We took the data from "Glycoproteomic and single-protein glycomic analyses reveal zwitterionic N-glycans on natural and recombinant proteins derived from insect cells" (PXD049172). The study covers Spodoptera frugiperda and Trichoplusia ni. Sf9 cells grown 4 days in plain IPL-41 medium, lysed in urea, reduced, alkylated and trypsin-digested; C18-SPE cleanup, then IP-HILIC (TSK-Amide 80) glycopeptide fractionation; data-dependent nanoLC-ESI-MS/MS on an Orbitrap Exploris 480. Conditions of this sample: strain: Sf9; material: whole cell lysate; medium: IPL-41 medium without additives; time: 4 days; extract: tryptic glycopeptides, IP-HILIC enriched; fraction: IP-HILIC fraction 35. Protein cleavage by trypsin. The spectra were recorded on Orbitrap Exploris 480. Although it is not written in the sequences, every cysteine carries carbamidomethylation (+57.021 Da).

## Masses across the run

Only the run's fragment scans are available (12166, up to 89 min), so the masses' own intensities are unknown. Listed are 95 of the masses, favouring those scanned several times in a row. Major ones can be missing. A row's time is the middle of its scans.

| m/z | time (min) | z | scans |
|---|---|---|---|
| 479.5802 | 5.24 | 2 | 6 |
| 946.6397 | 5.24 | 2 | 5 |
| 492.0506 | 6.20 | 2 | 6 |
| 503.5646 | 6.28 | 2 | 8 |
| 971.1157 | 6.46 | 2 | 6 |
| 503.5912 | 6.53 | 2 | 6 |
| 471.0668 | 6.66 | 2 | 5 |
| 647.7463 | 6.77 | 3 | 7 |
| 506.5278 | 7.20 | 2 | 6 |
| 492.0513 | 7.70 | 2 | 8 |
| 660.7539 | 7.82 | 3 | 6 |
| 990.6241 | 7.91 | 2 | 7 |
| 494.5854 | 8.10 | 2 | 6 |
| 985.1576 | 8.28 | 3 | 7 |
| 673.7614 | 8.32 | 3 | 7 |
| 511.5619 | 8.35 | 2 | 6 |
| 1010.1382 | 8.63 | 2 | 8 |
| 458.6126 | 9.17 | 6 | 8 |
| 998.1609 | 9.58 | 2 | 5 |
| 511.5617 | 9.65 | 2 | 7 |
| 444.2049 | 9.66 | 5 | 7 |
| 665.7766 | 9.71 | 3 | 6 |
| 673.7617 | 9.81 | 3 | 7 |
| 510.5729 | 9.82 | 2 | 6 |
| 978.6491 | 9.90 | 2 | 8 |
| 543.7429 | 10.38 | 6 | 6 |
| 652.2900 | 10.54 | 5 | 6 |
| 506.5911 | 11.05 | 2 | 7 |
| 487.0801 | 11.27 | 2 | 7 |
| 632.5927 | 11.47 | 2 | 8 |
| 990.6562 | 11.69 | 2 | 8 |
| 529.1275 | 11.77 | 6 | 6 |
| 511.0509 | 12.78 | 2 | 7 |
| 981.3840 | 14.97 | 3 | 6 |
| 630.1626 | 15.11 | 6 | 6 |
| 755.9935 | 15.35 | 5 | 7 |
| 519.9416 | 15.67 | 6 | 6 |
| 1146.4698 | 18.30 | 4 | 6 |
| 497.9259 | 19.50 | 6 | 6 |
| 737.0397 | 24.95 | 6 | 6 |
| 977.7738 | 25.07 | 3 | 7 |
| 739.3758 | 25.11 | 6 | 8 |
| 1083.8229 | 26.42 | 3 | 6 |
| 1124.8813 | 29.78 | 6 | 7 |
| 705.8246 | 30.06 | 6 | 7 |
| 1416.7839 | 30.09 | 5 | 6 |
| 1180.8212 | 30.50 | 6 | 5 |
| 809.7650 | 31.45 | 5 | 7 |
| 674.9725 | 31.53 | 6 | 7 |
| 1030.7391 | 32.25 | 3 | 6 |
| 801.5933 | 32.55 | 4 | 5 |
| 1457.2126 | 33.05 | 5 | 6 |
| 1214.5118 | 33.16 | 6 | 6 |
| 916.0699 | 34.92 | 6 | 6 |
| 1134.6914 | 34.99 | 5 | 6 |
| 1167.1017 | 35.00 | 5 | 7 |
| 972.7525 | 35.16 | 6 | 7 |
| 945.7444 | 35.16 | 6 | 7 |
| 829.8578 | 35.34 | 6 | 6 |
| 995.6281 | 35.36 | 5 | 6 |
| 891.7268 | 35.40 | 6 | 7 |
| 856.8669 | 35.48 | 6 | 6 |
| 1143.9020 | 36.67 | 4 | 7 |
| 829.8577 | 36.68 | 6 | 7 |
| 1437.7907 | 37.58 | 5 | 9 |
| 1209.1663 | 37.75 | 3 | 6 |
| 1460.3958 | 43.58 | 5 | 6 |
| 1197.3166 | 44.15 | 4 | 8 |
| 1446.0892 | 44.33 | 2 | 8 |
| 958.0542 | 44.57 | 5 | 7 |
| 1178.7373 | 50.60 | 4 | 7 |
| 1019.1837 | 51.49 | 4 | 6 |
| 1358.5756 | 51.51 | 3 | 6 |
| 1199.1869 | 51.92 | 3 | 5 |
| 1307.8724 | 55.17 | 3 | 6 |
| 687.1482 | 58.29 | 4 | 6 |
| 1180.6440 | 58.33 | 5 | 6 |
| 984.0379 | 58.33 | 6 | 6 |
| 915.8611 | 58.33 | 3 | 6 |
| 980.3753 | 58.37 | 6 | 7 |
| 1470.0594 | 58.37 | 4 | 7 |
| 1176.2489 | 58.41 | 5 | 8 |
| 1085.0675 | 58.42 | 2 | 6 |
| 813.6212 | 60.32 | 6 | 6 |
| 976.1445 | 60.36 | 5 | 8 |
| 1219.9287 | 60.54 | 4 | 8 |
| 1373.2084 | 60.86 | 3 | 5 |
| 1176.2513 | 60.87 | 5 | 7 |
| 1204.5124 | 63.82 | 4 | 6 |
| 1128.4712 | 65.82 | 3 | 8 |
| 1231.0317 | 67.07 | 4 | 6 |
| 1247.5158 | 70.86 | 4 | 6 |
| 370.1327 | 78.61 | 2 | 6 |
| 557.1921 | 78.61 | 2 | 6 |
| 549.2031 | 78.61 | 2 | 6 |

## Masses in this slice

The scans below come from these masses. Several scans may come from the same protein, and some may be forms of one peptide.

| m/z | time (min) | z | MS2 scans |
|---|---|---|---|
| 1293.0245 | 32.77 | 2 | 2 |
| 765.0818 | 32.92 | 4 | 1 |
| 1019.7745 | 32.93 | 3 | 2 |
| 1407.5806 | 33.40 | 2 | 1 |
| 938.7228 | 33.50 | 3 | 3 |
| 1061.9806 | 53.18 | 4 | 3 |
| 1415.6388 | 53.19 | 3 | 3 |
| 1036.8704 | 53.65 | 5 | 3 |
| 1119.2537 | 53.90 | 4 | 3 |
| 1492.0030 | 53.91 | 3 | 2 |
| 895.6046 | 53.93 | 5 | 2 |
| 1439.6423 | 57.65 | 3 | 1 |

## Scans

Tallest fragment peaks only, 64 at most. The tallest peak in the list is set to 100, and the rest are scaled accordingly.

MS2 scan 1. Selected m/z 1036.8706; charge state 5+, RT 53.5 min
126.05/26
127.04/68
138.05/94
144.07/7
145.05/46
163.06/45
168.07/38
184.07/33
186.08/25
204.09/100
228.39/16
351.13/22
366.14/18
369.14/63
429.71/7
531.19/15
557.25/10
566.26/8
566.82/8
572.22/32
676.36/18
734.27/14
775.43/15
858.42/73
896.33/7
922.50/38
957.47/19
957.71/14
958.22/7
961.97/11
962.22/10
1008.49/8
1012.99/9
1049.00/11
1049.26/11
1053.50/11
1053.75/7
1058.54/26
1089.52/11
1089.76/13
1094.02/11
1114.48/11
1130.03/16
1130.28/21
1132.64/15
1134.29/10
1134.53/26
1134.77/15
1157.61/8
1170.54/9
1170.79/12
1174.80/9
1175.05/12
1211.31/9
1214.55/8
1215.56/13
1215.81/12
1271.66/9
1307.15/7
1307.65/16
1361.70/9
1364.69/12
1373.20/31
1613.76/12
Best match: VHVSTNETLTVDNPIFVTATQQK with an N-glycan of about 2637 Da, composition not settled, taking the precursor as the M+1 isotope peak - 90%
From: SID1 transmembrane family member 1 (LOC118280242, A0A9R0F0H4)
Annotation: 138.05 [HexNAc fragment], 144.07 [HexNAc fragment], 168.07 [HexNAc-2H2O], 186.08 [HexNAc-H2O], 204.09 [HexNAc], 366.14 [HexHexNAc], 566.82 [y10++], 676.36 [y6+], 775.43 [y7+], 922.50 [y8+], 1132.64 [y10+], 1271.66 [Y0++], 1361.70 [y12+], 1373.20 [Y1++]

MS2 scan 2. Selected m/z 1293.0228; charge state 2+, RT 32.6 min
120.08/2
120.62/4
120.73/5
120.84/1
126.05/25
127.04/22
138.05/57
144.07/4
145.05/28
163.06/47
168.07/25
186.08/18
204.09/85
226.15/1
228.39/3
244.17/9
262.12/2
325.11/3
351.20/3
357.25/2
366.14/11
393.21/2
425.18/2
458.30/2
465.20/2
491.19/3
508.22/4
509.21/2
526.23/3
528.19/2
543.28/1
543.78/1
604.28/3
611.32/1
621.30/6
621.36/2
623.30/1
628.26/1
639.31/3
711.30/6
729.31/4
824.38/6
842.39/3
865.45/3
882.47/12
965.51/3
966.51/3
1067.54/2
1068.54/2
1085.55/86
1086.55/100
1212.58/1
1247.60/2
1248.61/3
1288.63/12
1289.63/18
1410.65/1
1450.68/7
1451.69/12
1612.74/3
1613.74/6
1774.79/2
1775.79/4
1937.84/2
Best match: FN(+1702.58)YTIPK - 90%
From: SID1 transmembrane family member 1 (LOC118280242, A0A9R0F0H4)
Annotation: 120.08 [immonium F], 138.05 [HexNAc fragment], 144.07 [HexNAc fragment], 168.07 [HexNAc-2H2O], 186.08 [HexNAc-H2O], 204.09 [HexNAc], 226.15 [y2-H2O+], 244.17 [y2+], 262.12 [b2+], 357.25 [y3+], 366.14 [HexHexNAc], 425.18 [b3+], 458.30 [y4+], 508.22 [b4-H2O+], 526.23 [b4+], 528.19 [Hex2HexNAc], 543.28 [Y1++], 543.78 [Y1++ isotope], 611.32 [a5+], 621.30 [b5-H2O+], 621.36 [y5+], 639.31 [b5+], 882.47 [Y0+], 1085.55 [Y1+], 1086.55 [Y1+ isotope], 1288.63 [Y2+], 1289.63 [Y2+ isotope], 1450.68 [Y3+], 1612.74 [Y4+], 1774.79 [Y5+]

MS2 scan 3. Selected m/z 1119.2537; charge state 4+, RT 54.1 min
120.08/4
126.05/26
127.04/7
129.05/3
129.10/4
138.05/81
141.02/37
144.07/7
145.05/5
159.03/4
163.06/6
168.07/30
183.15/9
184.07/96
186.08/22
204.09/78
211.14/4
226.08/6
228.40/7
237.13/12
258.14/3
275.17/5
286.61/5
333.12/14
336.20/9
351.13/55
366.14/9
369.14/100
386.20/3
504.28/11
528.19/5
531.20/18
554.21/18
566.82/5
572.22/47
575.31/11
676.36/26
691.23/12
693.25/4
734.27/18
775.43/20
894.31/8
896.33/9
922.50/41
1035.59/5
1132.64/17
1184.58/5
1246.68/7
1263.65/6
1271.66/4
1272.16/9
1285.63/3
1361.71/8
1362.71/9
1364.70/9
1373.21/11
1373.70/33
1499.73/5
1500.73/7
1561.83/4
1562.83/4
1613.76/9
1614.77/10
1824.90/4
Best match: VHVSTNETLTVDNPIFVTATQQK plus an N-glycan near 1931 Da; its composition is open, taking the precursor as the M+1 isotope peak - 90%
From: SID1 transmembrane family member 1 (LOC118280242, A0A9R0F0H4)
Annotation: 120.08 [immonium F], 129.10 [y1-H2O+], 138.05 [HexNAc fragment], 144.07 [HexNAc fragment], 168.07 [HexNAc-2H2O], 183.15 [int PI-CO], 186.08 [HexNAc-H2O], 204.09 [HexNAc], 211.14 [int PI], 237.13 [b2+], 258.14 [y2-NH3+], 275.17 [y2+], 336.20 [b3+], 366.14 [HexHexNAc], 386.20 [y3-NH3+], 504.28 [y4+], 528.19 [Hex2HexNAc], 566.82 [y10++], 575.31 [y5+], 676.36 [y6+], 775.43 [y7+], 922.50 [y8+], 1035.59 [y9+], 1132.64 [y10+], 1246.68 [y11+], 1271.66 [Y0++], 1272.16 [Y0++ isotope], 1361.71 [y12+], 1362.71 [y12+ isotope], 1373.21 [Y1++], 1373.70 [Y1++ isotope], 1561.83 [y14+], 1562.83 [y14+ isotope]

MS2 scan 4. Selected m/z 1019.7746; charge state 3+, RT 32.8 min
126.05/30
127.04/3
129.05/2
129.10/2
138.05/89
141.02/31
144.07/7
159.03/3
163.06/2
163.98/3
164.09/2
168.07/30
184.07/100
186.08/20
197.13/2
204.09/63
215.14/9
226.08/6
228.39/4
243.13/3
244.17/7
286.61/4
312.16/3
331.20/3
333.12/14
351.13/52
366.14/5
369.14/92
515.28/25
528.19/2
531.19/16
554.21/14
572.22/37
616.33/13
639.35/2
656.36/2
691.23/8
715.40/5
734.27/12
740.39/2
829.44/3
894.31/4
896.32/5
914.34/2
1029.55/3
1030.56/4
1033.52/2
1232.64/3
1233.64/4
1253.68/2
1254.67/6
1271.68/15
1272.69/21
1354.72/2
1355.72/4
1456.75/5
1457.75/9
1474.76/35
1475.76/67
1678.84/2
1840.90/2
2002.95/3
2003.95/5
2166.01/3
Best match: EISLN(+1784.63)VTPSSPK selected as M+1 - 90%
From: SID1 transmembrane family member 1 (LOC118280242, A0A9R0F0H4)
Annotation: 129.10 [y1-H2O+], 138.05 [HexNAc fragment], 144.07 [HexNAc fragment], 168.07 [HexNAc-2H2O], 186.08 [HexNAc-H2O], 204.09 [HexNAc], 215.14 [a2+], 243.13 [b2+], 244.17 [y2+], 312.16 [b3-H2O+], 331.20 [y3+], 366.14 [HexHexNAc], 515.28 [y5+], 528.19 [Hex2HexNAc], 616.33 [y6+], 656.36 [b6+], 715.40 [y7+], 829.44 [y8+], 1029.55 [y10+], 1030.56 [y10+ isotope], 1271.68 [Y0+], 1272.69 [Y0+ isotope], 1474.76 [Y1+], 1475.76 [Y1+ isotope]

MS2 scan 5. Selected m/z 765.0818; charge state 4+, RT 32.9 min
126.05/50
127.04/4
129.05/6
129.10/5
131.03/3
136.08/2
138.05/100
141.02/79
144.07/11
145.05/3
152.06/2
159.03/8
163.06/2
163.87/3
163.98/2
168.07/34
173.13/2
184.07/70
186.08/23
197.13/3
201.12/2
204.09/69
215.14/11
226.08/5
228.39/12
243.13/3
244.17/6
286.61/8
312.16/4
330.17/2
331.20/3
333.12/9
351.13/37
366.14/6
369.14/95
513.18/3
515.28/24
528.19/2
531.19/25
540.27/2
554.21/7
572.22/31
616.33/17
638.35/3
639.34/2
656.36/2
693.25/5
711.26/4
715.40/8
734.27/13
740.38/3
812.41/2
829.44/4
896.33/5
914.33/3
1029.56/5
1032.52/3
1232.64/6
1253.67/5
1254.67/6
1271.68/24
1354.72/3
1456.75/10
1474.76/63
Best match: EISLN(+1784.63)VTPSSPK selected as M+1 - 90%
From: SID1 transmembrane family member 1 (LOC118280242, A0A9R0F0H4)
Annotation: 129.10 [y1-H2O+], 138.05 [HexNAc fragment], 144.07 [HexNAc fragment], 168.07 [HexNAc-2H2O], 173.13 [int IS-CO], 186.08 [HexNAc-H2O], 201.12 [int IS], 204.09 [HexNAc], 215.14 [a2+], 243.13 [b2+], 244.17 [y2+], 312.16 [b3-H2O+], 330.17 [b3+], 331.20 [y3+], 366.14 [HexHexNAc], 515.28 [y5+], 528.19 [Hex2HexNAc], 540.27 [b5-NH3+], 616.33 [y6+], 638.35 [b6-H2O+], 639.34 [b6-NH3+], 656.36 [b6+], 715.40 [y7+], 740.38 [b7-NH3+], 812.41 [y8-NH3+], 829.44 [y8+], 1029.56 [y10+], 1271.68 [Y0+], 1474.76 [Y1+]

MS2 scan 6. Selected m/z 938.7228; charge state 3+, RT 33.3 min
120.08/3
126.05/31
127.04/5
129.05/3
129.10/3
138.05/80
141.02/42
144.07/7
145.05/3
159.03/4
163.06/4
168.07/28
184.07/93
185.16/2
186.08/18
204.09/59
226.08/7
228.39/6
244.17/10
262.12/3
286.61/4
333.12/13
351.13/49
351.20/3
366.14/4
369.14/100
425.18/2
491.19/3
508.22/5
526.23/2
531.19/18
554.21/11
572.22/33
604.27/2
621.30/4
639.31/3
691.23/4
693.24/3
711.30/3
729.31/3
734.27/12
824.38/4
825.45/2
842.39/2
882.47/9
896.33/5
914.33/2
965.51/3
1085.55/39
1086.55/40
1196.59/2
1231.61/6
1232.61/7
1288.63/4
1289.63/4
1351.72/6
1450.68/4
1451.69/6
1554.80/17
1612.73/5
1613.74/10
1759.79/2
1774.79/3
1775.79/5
Best match: FN(+1930.69)YTIPK selected as M+1 - 90%
From: SID1 transmembrane family member 1 (LOC118280242, A0A9R0F0H4)
Annotation: 120.08 [immonium F], 129.10 [y1-H2O+], 138.05 [HexNAc fragment], 144.07 [HexNAc fragment], 168.07 [HexNAc-2H2O], 186.08 [HexNAc-H2O], 204.09 [HexNAc], 244.17 [y2+], 262.12 [b2+], 366.14 [HexHexNAc], 425.18 [b3+], 508.22 [b4-H2O+], 526.23 [b4+], 621.30 [b5-H2O+], 639.31 [b5+], 882.47 [Y0+], 1085.55 [Y1+], 1086.55 [Y1+ isotope], 1231.61 [Y1+Fuc+], 1232.61 [Y1+Fuc+ isotope], 1288.63 [Y2+], 1289.63 [Y2+ isotope], 1450.68 [Y3+], 1451.69 [Y3+ isotope], 1612.73 [Y4+], 1613.74 [Y4+ isotope], 1774.79 [Y5+], 1775.79 [Y5+ isotope]

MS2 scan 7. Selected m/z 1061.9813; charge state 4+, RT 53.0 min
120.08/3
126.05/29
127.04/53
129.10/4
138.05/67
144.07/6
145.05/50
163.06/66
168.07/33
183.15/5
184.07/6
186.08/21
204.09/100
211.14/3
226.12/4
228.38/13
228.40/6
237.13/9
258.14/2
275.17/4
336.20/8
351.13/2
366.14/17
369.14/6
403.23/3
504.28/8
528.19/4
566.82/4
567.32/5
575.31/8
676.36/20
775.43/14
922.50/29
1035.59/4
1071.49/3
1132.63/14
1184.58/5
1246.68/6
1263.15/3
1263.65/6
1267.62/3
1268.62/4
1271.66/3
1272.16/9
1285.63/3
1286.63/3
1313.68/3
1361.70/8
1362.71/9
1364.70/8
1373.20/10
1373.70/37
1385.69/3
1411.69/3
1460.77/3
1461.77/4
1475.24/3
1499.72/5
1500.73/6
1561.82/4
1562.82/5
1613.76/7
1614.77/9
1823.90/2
Best match: VHVSTNETLTVDNPIFVTATQQK, glycosylated (about 1703 Da of glycan, composition uncertain) - 90%
From: SID1 transmembrane family member 1 (LOC118280242, A0A9R0F0H4)
Annotation: 120.08 [immonium F], 129.10 [y1-H2O+], 138.05 [HexNAc fragment], 144.07 [HexNAc fragment], 168.07 [HexNAc-2H2O], 183.15 [int PI-CO], 186.08 [HexNAc-H2O], 204.09 [HexNAc], 211.14 [int PI], 237.13 [b2+], 258.14 [y2-NH3+], 275.17 [y2+], 336.20 [b3+], 366.14 [HexHexNAc], 403.23 [y3+], 504.28 [y4+], 528.19 [Hex2HexNAc], 566.82 [y10++], 567.32 [y10++ isotope], 575.31 [y5+], 676.36 [y6+], 775.43 [y7+], 922.50 [y8+], 1035.59 [y9+], 1132.63 [y10+], 1246.68 [y11+], 1271.66 [Y0++], 1272.16 [Y0++ isotope], 1361.70 [y12+], 1362.71 [y12+ isotope], 1373.20 [Y1++], 1460.77 [y13+], 1461.77 [y13+ isotope], 1561.82 [y14+], 1562.82 [y14+ isotope]

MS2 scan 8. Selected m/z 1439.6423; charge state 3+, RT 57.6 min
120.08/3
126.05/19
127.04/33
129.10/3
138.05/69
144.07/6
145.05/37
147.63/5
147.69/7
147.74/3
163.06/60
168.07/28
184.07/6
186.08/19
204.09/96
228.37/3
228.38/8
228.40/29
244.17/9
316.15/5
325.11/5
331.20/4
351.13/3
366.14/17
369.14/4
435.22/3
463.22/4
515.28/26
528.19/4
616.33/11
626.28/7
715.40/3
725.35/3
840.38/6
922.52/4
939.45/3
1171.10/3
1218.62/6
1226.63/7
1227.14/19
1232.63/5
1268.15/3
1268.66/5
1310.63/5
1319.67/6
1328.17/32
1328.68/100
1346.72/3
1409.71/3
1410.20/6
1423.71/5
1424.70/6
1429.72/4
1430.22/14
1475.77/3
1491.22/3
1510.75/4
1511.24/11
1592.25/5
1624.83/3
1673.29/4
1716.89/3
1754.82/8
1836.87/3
Best match: VTDFYVDVNKEISLN(+1864.63)VTPSSPK - 90%
From: SID1 transmembrane family member 1 (LOC118280242, A0A9R0F0H4)
Annotation: 120.08 [immonium F], 129.10 [y1-H2O+], 138.05 [HexNAc fragment], 144.07 [HexNAc fragment], 168.07 [HexNAc-2H2O], 186.08 [HexNAc-H2O], 204.09 [HexNAc], 244.17 [y2+], 316.15 [b3+], 331.20 [y3+], 366.14 [HexHexNAc], 435.22 [a4+], 463.22 [b4+], 515.28 [y5+], 616.33 [y6+], 626.28 [b5+], 715.40 [y7+], 725.35 [b6+], 840.38 [b7+], 939.45 [b8+], 1226.63 [Y0++], 1227.14 [Y0++ isotope], 1310.63 [b11+], 1328.17 [Y1++], 1423.71 [b12+], 1424.70 [b12+ isotope], 1429.72 [Y2++], 1430.22 [Y2++ isotope], 1510.75 [b13+]

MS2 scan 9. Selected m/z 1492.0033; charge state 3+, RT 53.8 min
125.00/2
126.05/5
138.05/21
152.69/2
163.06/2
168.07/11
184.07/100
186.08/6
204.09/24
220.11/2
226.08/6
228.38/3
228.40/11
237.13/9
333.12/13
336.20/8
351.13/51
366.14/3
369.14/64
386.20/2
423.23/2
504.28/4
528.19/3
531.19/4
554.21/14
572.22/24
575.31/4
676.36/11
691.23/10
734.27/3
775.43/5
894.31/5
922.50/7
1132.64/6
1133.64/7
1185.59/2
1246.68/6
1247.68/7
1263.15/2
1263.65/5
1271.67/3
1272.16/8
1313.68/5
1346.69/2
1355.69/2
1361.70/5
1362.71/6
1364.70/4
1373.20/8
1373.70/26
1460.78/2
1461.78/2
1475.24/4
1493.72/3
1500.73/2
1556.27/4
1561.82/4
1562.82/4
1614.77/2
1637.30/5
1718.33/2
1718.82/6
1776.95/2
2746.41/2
Best match: VHVSTNETLTVDNPIFVTATQQK carrying about 1931 Da of N-glycan of unsettled composition, taking the precursor as the M+1 isotope peak - 90%
From: SID1 transmembrane family member 1 (LOC118280242, A0A9R0F0H4)
Annotation: 138.05 [HexNAc fragment], 168.07 [HexNAc-2H2O], 186.08 [HexNAc-H2O], 204.09 [HexNAc], 237.13 [b2+], 336.20 [b3+], 366.14 [HexHexNAc], 386.20 [y3-NH3+], 423.23 [b4+], 504.28 [y4+], 528.19 [Hex2HexNAc], 575.31 [y5+], 676.36 [y6+], 775.43 [y7+], 922.50 [y8+], 1132.64 [y10+], 1133.64 [y10+ isotope], 1246.68 [y11+], 1247.68 [y11+ isotope], 1271.67 [Y0++], 1361.70 [y12+], 1362.71 [y12+ isotope], 1373.20 [Y1++], 1460.78 [y13+], 1461.78 [y13+ isotope], 1561.82 [y14+], 1562.82 [y14+ isotope]

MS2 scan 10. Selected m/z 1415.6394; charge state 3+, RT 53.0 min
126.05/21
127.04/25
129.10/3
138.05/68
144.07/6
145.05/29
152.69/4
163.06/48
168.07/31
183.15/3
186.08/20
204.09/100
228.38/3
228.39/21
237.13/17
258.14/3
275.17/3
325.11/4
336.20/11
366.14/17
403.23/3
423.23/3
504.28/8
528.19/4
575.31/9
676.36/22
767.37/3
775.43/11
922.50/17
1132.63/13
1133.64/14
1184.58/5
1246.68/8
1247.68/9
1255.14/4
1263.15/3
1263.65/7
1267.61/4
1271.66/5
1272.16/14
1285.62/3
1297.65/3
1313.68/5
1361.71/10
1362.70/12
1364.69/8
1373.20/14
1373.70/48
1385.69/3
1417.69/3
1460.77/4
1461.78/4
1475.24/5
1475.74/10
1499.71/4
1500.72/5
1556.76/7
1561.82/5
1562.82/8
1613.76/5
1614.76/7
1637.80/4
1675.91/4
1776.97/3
Best match: VHVSTN(+1702.58)ETLTVDNPIFVTATQQK - 90%
From: SID1 transmembrane family member 1 (LOC118280242, A0A9R0F0H4)
Annotation: 129.10 [y1-H2O+], 138.05 [HexNAc fragment], 144.07 [HexNAc fragment], 168.07 [HexNAc-2H2O], 186.08 [HexNAc-H2O], 204.09 [HexNAc], 237.13 [b2+], 258.14 [y2-NH3+], 275.17 [y2+], 336.20 [b3+], 366.14 [HexHexNAc], 403.23 [y3+], 423.23 [b4+], 504.28 [y4+], 528.19 [Hex2HexNAc], 575.31 [y5+], 676.36 [y6+], 767.37 [b7+], 775.43 [y7+], 922.50 [y8+], 1132.63 [y10+], 1133.64 [y10+ isotope], 1246.68 [y11+], 1247.68 [y11+ isotope], 1271.66 [Y0++], 1272.16 [Y0++ isotope], 1361.71 [y12+], 1362.70 [y12+ isotope], 1373.20 [Y1++], 1460.77 [y13+], 1461.78 [y13+ isotope], 1561.82 [y14+], 1562.82 [y14+ isotope]

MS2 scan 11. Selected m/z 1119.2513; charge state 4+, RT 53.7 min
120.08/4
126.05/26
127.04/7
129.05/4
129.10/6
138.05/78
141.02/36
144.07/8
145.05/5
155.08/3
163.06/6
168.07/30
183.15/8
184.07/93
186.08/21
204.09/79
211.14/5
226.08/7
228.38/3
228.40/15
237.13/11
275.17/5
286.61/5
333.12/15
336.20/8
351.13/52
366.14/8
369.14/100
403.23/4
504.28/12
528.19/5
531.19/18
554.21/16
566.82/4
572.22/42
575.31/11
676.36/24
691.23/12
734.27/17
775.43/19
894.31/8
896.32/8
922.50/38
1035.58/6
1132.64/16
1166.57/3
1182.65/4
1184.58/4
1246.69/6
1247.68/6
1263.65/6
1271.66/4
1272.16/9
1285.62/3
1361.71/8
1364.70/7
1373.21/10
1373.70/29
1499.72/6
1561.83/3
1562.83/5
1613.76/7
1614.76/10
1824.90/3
Best match: VHVSTNETLTVDNPIFVTATQQK carrying about 1931 Da of N-glycan of unsettled composition, taking the precursor as the M+1 isotope peak - 90%
From: SID1 transmembrane family member 1 (LOC118280242, A0A9R0F0H4)
Annotation: 120.08 [immonium F], 129.10 [y1-H2O+], 138.05 [HexNAc fragment], 144.07 [HexNAc fragment], 168.07 [HexNAc-2H2O], 183.15 [int PI-CO], 186.08 [HexNAc-H2O], 204.09 [HexNAc], 211.14 [int PI], 237.13 [b2+], 275.17 [y2+], 336.20 [b3+], 366.14 [HexHexNAc], 403.23 [y3+], 504.28 [y4+], 528.19 [Hex2HexNAc], 566.82 [y10++], 575.31 [y5+], 676.36 [y6+], 775.43 [y7+], 922.50 [y8+], 1035.58 [y9+], 1132.64 [y10+], 1246.69 [y11+], 1271.66 [Y0++], 1272.16 [Y0++ isotope], 1361.71 [y12+], 1373.21 [Y1++], 1373.70 [Y1++ isotope], 1561.83 [y14+], 1562.83 [y14+ isotope]

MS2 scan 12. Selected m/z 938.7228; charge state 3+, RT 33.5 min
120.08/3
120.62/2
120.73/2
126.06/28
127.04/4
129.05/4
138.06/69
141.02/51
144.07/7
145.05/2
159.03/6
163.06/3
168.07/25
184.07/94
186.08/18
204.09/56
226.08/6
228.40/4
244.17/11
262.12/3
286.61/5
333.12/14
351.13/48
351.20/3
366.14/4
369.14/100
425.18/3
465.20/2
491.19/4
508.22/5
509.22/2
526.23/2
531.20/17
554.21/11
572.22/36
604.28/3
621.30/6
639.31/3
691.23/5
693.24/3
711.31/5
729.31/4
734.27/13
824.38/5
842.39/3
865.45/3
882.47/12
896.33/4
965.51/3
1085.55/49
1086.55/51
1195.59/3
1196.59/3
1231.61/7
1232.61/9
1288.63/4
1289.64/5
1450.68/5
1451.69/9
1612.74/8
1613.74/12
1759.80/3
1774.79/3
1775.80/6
Best match: FN(+1930.69)YTIPK selected as M+1 - 90%
From: SID1 transmembrane family member 1 (LOC118280242, A0A9R0F0H4)
Annotation: 120.08 [immonium F], 138.06 [HexNAc fragment], 144.07 [HexNAc fragment], 168.07 [HexNAc-2H2O], 186.08 [HexNAc-H2O], 204.09 [HexNAc], 244.17 [y2+], 262.12 [b2+], 366.14 [HexHexNAc], 425.18 [b3+], 508.22 [b4-H2O+], 526.23 [b4+], 621.30 [b5-H2O+], 639.31 [b5+], 882.47 [Y0+], 1085.55 [Y1+], 1086.55 [Y1+ isotope], 1231.61 [Y1+Fuc+], 1232.61 [Y1+Fuc+ isotope], 1288.63 [Y2+], 1289.64 [Y2+ isotope], 1450.68 [Y3+], 1451.69 [Y3+ isotope], 1612.74 [Y4+], 1613.74 [Y4+ isotope], 1774.79 [Y5+], 1775.80 [Y5+ isotope]

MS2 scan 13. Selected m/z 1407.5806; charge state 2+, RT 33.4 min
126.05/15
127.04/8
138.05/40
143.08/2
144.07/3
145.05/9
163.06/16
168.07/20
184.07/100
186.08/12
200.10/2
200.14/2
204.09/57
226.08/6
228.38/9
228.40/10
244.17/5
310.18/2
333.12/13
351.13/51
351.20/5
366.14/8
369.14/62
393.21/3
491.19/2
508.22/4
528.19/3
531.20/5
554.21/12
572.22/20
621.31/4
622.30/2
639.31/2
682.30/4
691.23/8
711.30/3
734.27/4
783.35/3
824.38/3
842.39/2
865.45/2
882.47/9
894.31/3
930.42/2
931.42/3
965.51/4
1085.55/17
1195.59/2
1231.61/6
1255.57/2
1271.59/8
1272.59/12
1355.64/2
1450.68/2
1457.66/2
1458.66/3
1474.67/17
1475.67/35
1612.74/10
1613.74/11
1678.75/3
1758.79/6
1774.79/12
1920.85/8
Best match: no reliable match

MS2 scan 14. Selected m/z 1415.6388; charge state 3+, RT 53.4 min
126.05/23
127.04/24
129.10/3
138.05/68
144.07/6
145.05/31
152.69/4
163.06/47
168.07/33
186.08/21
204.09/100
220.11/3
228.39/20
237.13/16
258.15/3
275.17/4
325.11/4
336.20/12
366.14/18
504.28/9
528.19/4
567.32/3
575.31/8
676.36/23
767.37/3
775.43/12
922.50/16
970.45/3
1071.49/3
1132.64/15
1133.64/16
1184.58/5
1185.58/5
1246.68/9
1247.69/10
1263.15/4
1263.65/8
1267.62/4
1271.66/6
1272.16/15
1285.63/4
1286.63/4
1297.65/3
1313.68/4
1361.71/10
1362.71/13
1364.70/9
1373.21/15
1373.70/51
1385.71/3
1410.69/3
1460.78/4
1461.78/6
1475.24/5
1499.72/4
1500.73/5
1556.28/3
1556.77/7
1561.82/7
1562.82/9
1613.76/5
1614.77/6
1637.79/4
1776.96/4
Best match: VHVSTN(+1702.58)ETLTVDNPIFVTATQQK - 90%
From: SID1 transmembrane family member 1 (LOC118280242, A0A9R0F0H4)
Annotation: 129.10 [y1-H2O+], 138.05 [HexNAc fragment], 144.07 [HexNAc fragment], 168.07 [HexNAc-2H2O], 186.08 [HexNAc-H2O], 204.09 [HexNAc], 237.13 [b2+], 258.15 [y2-NH3+], 275.17 [y2+], 336.20 [b3+], 366.14 [HexHexNAc], 504.28 [y4+], 528.19 [Hex2HexNAc], 575.31 [y5+], 676.36 [y6+], 767.37 [b7+], 775.43 [y7+], 922.50 [y8+], 1132.64 [y10+], 1133.64 [y10+ isotope], 1246.68 [y11+], 1247.69 [y11+ isotope], 1271.66 [Y0++], 1272.16 [Y0++ isotope], 1361.71 [y12+], 1362.71 [y12+ isotope], 1373.21 [Y1++], 1410.69 [b13+], 1460.78 [y13+], 1461.78 [y13+ isotope], 1561.82 [y14+], 1562.82 [y14+ isotope]

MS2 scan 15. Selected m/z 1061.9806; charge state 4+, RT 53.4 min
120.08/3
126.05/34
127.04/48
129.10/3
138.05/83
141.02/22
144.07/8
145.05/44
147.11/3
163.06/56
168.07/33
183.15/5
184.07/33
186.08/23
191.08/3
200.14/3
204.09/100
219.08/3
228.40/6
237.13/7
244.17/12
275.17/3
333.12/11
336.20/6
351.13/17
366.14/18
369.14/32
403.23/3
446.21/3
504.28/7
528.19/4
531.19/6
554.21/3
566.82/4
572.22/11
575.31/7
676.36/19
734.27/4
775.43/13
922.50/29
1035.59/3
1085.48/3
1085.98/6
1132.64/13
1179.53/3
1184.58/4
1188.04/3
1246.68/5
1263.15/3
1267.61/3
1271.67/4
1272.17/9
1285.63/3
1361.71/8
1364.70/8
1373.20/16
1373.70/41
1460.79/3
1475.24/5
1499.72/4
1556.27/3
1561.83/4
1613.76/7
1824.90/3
Best match: VHVSTN(+1702.58)ETLTVDNPIFVTATQQK - 90%
From: SID1 transmembrane family member 1 (LOC118280242, A0A9R0F0H4)
Annotation: 120.08 [immonium F], 129.10 [y1-H2O+], 138.05 [HexNAc fragment], 144.07 [HexNAc fragment], 147.11 [y1+], 168.07 [HexNAc-2H2O], 186.08 [HexNAc-H2O], 204.09 [HexNAc], 237.13 [b2+], 275.17 [y2+], 336.20 [b3+], 366.14 [HexHexNAc], 403.23 [y3+], 504.28 [y4+], 528.19 [Hex2HexNAc], 566.82 [y10++], 575.31 [y5+], 676.36 [y6+], 775.43 [y7+], 922.50 [y8+], 1035.59 [y9+], 1132.64 [y10+], 1246.68 [y11+], 1271.67 [Y0++], 1272.17 [Y0++ isotope], 1361.71 [y12+], 1373.20 [Y1++], 1373.70 [Y1++ isotope], 1561.83 [y14+]

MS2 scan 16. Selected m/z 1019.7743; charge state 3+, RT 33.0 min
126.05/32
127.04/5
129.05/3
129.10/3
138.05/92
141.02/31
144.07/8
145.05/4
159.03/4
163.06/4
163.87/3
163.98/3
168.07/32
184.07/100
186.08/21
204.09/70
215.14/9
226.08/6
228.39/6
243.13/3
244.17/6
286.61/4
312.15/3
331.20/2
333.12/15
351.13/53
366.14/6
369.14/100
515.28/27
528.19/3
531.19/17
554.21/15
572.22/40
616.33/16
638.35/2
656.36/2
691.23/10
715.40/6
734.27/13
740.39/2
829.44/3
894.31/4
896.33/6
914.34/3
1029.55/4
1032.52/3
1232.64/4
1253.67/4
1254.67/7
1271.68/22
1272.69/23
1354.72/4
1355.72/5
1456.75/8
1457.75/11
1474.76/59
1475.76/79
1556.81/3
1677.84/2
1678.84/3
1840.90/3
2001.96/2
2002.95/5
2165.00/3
Best match: EISLN(+1784.63)VTPSSPK selected as M+1 - 90%
From: SID1 transmembrane family member 1 (LOC118280242, A0A9R0F0H4)
Annotation: 129.10 [y1-H2O+], 138.05 [HexNAc fragment], 144.07 [HexNAc fragment], 168.07 [HexNAc-2H2O], 186.08 [HexNAc-H2O], 204.09 [HexNAc], 215.14 [a2+], 243.13 [b2+], 244.17 [y2+], 312.15 [b3-H2O+], 331.20 [y3+], 366.14 [HexHexNAc], 515.28 [y5+], 528.19 [Hex2HexNAc], 616.33 [y6+], 638.35 [b6-H2O+], 656.36 [b6+], 715.40 [y7+], 740.39 [b7-NH3+], 829.44 [y8+], 1029.55 [y10+], 1271.68 [Y0+], 1272.69 [Y0+ isotope], 1474.76 [Y1+], 1475.76 [Y1+ isotope], 1677.84 [Y2+], 1678.84 [Y2+ isotope], 2001.96 [Y4+], 2002.95 [Y4+ isotope]

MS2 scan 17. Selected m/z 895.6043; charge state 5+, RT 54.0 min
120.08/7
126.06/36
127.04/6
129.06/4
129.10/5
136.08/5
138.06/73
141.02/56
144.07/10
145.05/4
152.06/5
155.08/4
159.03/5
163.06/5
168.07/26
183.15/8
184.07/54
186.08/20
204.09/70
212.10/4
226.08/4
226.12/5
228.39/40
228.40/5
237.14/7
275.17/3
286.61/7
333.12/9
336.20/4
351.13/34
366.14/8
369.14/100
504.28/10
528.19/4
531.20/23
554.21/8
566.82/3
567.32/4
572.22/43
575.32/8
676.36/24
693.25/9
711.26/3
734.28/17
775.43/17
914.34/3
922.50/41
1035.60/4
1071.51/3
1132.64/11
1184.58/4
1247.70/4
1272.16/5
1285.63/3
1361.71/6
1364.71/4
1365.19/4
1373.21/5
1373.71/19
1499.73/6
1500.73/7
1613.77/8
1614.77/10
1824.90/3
Best match: none found

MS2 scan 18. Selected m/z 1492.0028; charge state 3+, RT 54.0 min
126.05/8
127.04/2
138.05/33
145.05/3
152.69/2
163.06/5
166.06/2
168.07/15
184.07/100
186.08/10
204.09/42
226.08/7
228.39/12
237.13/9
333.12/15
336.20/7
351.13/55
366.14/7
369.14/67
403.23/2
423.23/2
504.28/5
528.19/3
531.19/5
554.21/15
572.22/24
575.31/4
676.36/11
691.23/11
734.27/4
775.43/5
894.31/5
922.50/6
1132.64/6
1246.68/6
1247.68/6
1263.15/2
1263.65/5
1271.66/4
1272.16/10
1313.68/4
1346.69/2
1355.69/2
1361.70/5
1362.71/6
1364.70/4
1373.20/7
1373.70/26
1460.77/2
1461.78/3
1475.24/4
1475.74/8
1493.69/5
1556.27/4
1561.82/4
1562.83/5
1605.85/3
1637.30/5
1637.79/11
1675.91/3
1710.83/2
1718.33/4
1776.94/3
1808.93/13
Best match: VHVSTNETLTVDNPIFVTATQQK with an N-glycan of about 1931 Da, composition not settled, taking the precursor as the M+1 isotope peak - 90%
From: SID1 transmembrane family member 1 (LOC118280242, A0A9R0F0H4)
Annotation: 138.05 [HexNAc fragment], 168.07 [HexNAc-2H2O], 186.08 [HexNAc-H2O], 204.09 [HexNAc], 237.13 [b2+], 336.20 [b3+], 366.14 [HexHexNAc], 403.23 [y3+], 423.23 [b4+], 504.28 [y4+], 528.19 [Hex2HexNAc], 575.31 [y5+], 676.36 [y6+], 775.43 [y7+], 922.50 [y8+], 1132.64 [y10+], 1246.68 [y11+], 1247.68 [y11+ isotope], 1271.66 [Y0++], 1272.16 [Y0++ isotope], 1361.70 [y12+], 1362.71 [y12+ isotope], 1373.20 [Y1++], 1460.77 [y13+], 1461.78 [y13+ isotope], 1561.82 [y14+], 1562.83 [y14+ isotope]

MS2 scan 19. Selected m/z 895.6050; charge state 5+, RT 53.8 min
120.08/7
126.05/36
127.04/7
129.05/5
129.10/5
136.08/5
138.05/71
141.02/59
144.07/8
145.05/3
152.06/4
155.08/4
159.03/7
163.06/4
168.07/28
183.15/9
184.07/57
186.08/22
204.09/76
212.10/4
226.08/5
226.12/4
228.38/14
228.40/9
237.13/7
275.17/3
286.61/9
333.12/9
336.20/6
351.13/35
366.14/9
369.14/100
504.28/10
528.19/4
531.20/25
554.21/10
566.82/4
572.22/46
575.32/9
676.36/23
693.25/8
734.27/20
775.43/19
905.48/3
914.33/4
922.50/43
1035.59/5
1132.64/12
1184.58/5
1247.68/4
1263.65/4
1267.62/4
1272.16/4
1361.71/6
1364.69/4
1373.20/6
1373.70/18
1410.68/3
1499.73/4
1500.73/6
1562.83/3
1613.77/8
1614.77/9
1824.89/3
Best match: unknown

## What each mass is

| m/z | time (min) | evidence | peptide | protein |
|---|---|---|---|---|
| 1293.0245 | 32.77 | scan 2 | FN(+1702.58)YTIPK | SID1 transmembrane family member 1 (A0A9R0F0H4) |
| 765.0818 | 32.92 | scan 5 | EISLN(+1784.63)VTPSSPK selected as M+1 | SID1 transmembrane family member 1 (A0A9R0F0H4) |
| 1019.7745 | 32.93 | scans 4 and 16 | EISLN(+1784.63)VTPSSPK selected as M+1 | SID1 transmembrane family member 1 (A0A9R0F0H4) |
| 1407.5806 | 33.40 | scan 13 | unknown | - |
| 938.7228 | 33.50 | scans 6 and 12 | FN(+1930.69)YTIPK selected as M+1 | SID1 transmembrane family member 1 (A0A9R0F0H4) |
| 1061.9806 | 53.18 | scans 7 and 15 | VHVSTNETLTVDNPIFVTATQQK plus an N-glycan near 1703 Da; its composition is open | SID1 transmembrane family member 1 (A0A9R0F0H4) |
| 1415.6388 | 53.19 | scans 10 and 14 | VHVSTN(+1702.58)ETLTVDNPIFVTATQQK | SID1 transmembrane family member 1 (A0A9R0F0H4) |
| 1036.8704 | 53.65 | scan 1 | VHVSTNETLTVDNPIFVTATQQK, glycosylated (about 2637 Da of glycan, composition uncertain), taking the precursor as the M+1 isotope peak | SID1 transmembrane family member 1 (A0A9R0F0H4) |
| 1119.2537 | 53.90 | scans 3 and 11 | VHVSTNETLTVDNPIFVTATQQK carrying about 1931 Da of N-glycan of unsettled composition, taking the precursor as the M+1 isotope peak | SID1 transmembrane family member 1 (A0A9R0F0H4) |
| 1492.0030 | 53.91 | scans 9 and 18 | VHVSTNETLTVDNPIFVTATQQK with an N-glycan of about 1931 Da, composition not settled, taking the precursor as the M+1 isotope peak | SID1 transmembrane family member 1 (A0A9R0F0H4) |
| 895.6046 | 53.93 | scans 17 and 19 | unknown | - |
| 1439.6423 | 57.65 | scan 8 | VTDFYVDVNKEISLN(+1864.63)VTPSSPK | SID1 transmembrane family member 1 (A0A9R0F0H4) |

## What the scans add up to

- Scans 1, 2, 3, 4, 5, 6, 7, 8, 9, 10, 11, 12, 14, 15, 16 and 18: 4 peptides of SID1 transmembrane family member 1 (LOC118280242, A0A9R0F0H4). These scans cover residues 68-90, 153-174 and 203-209 of its 819 residues.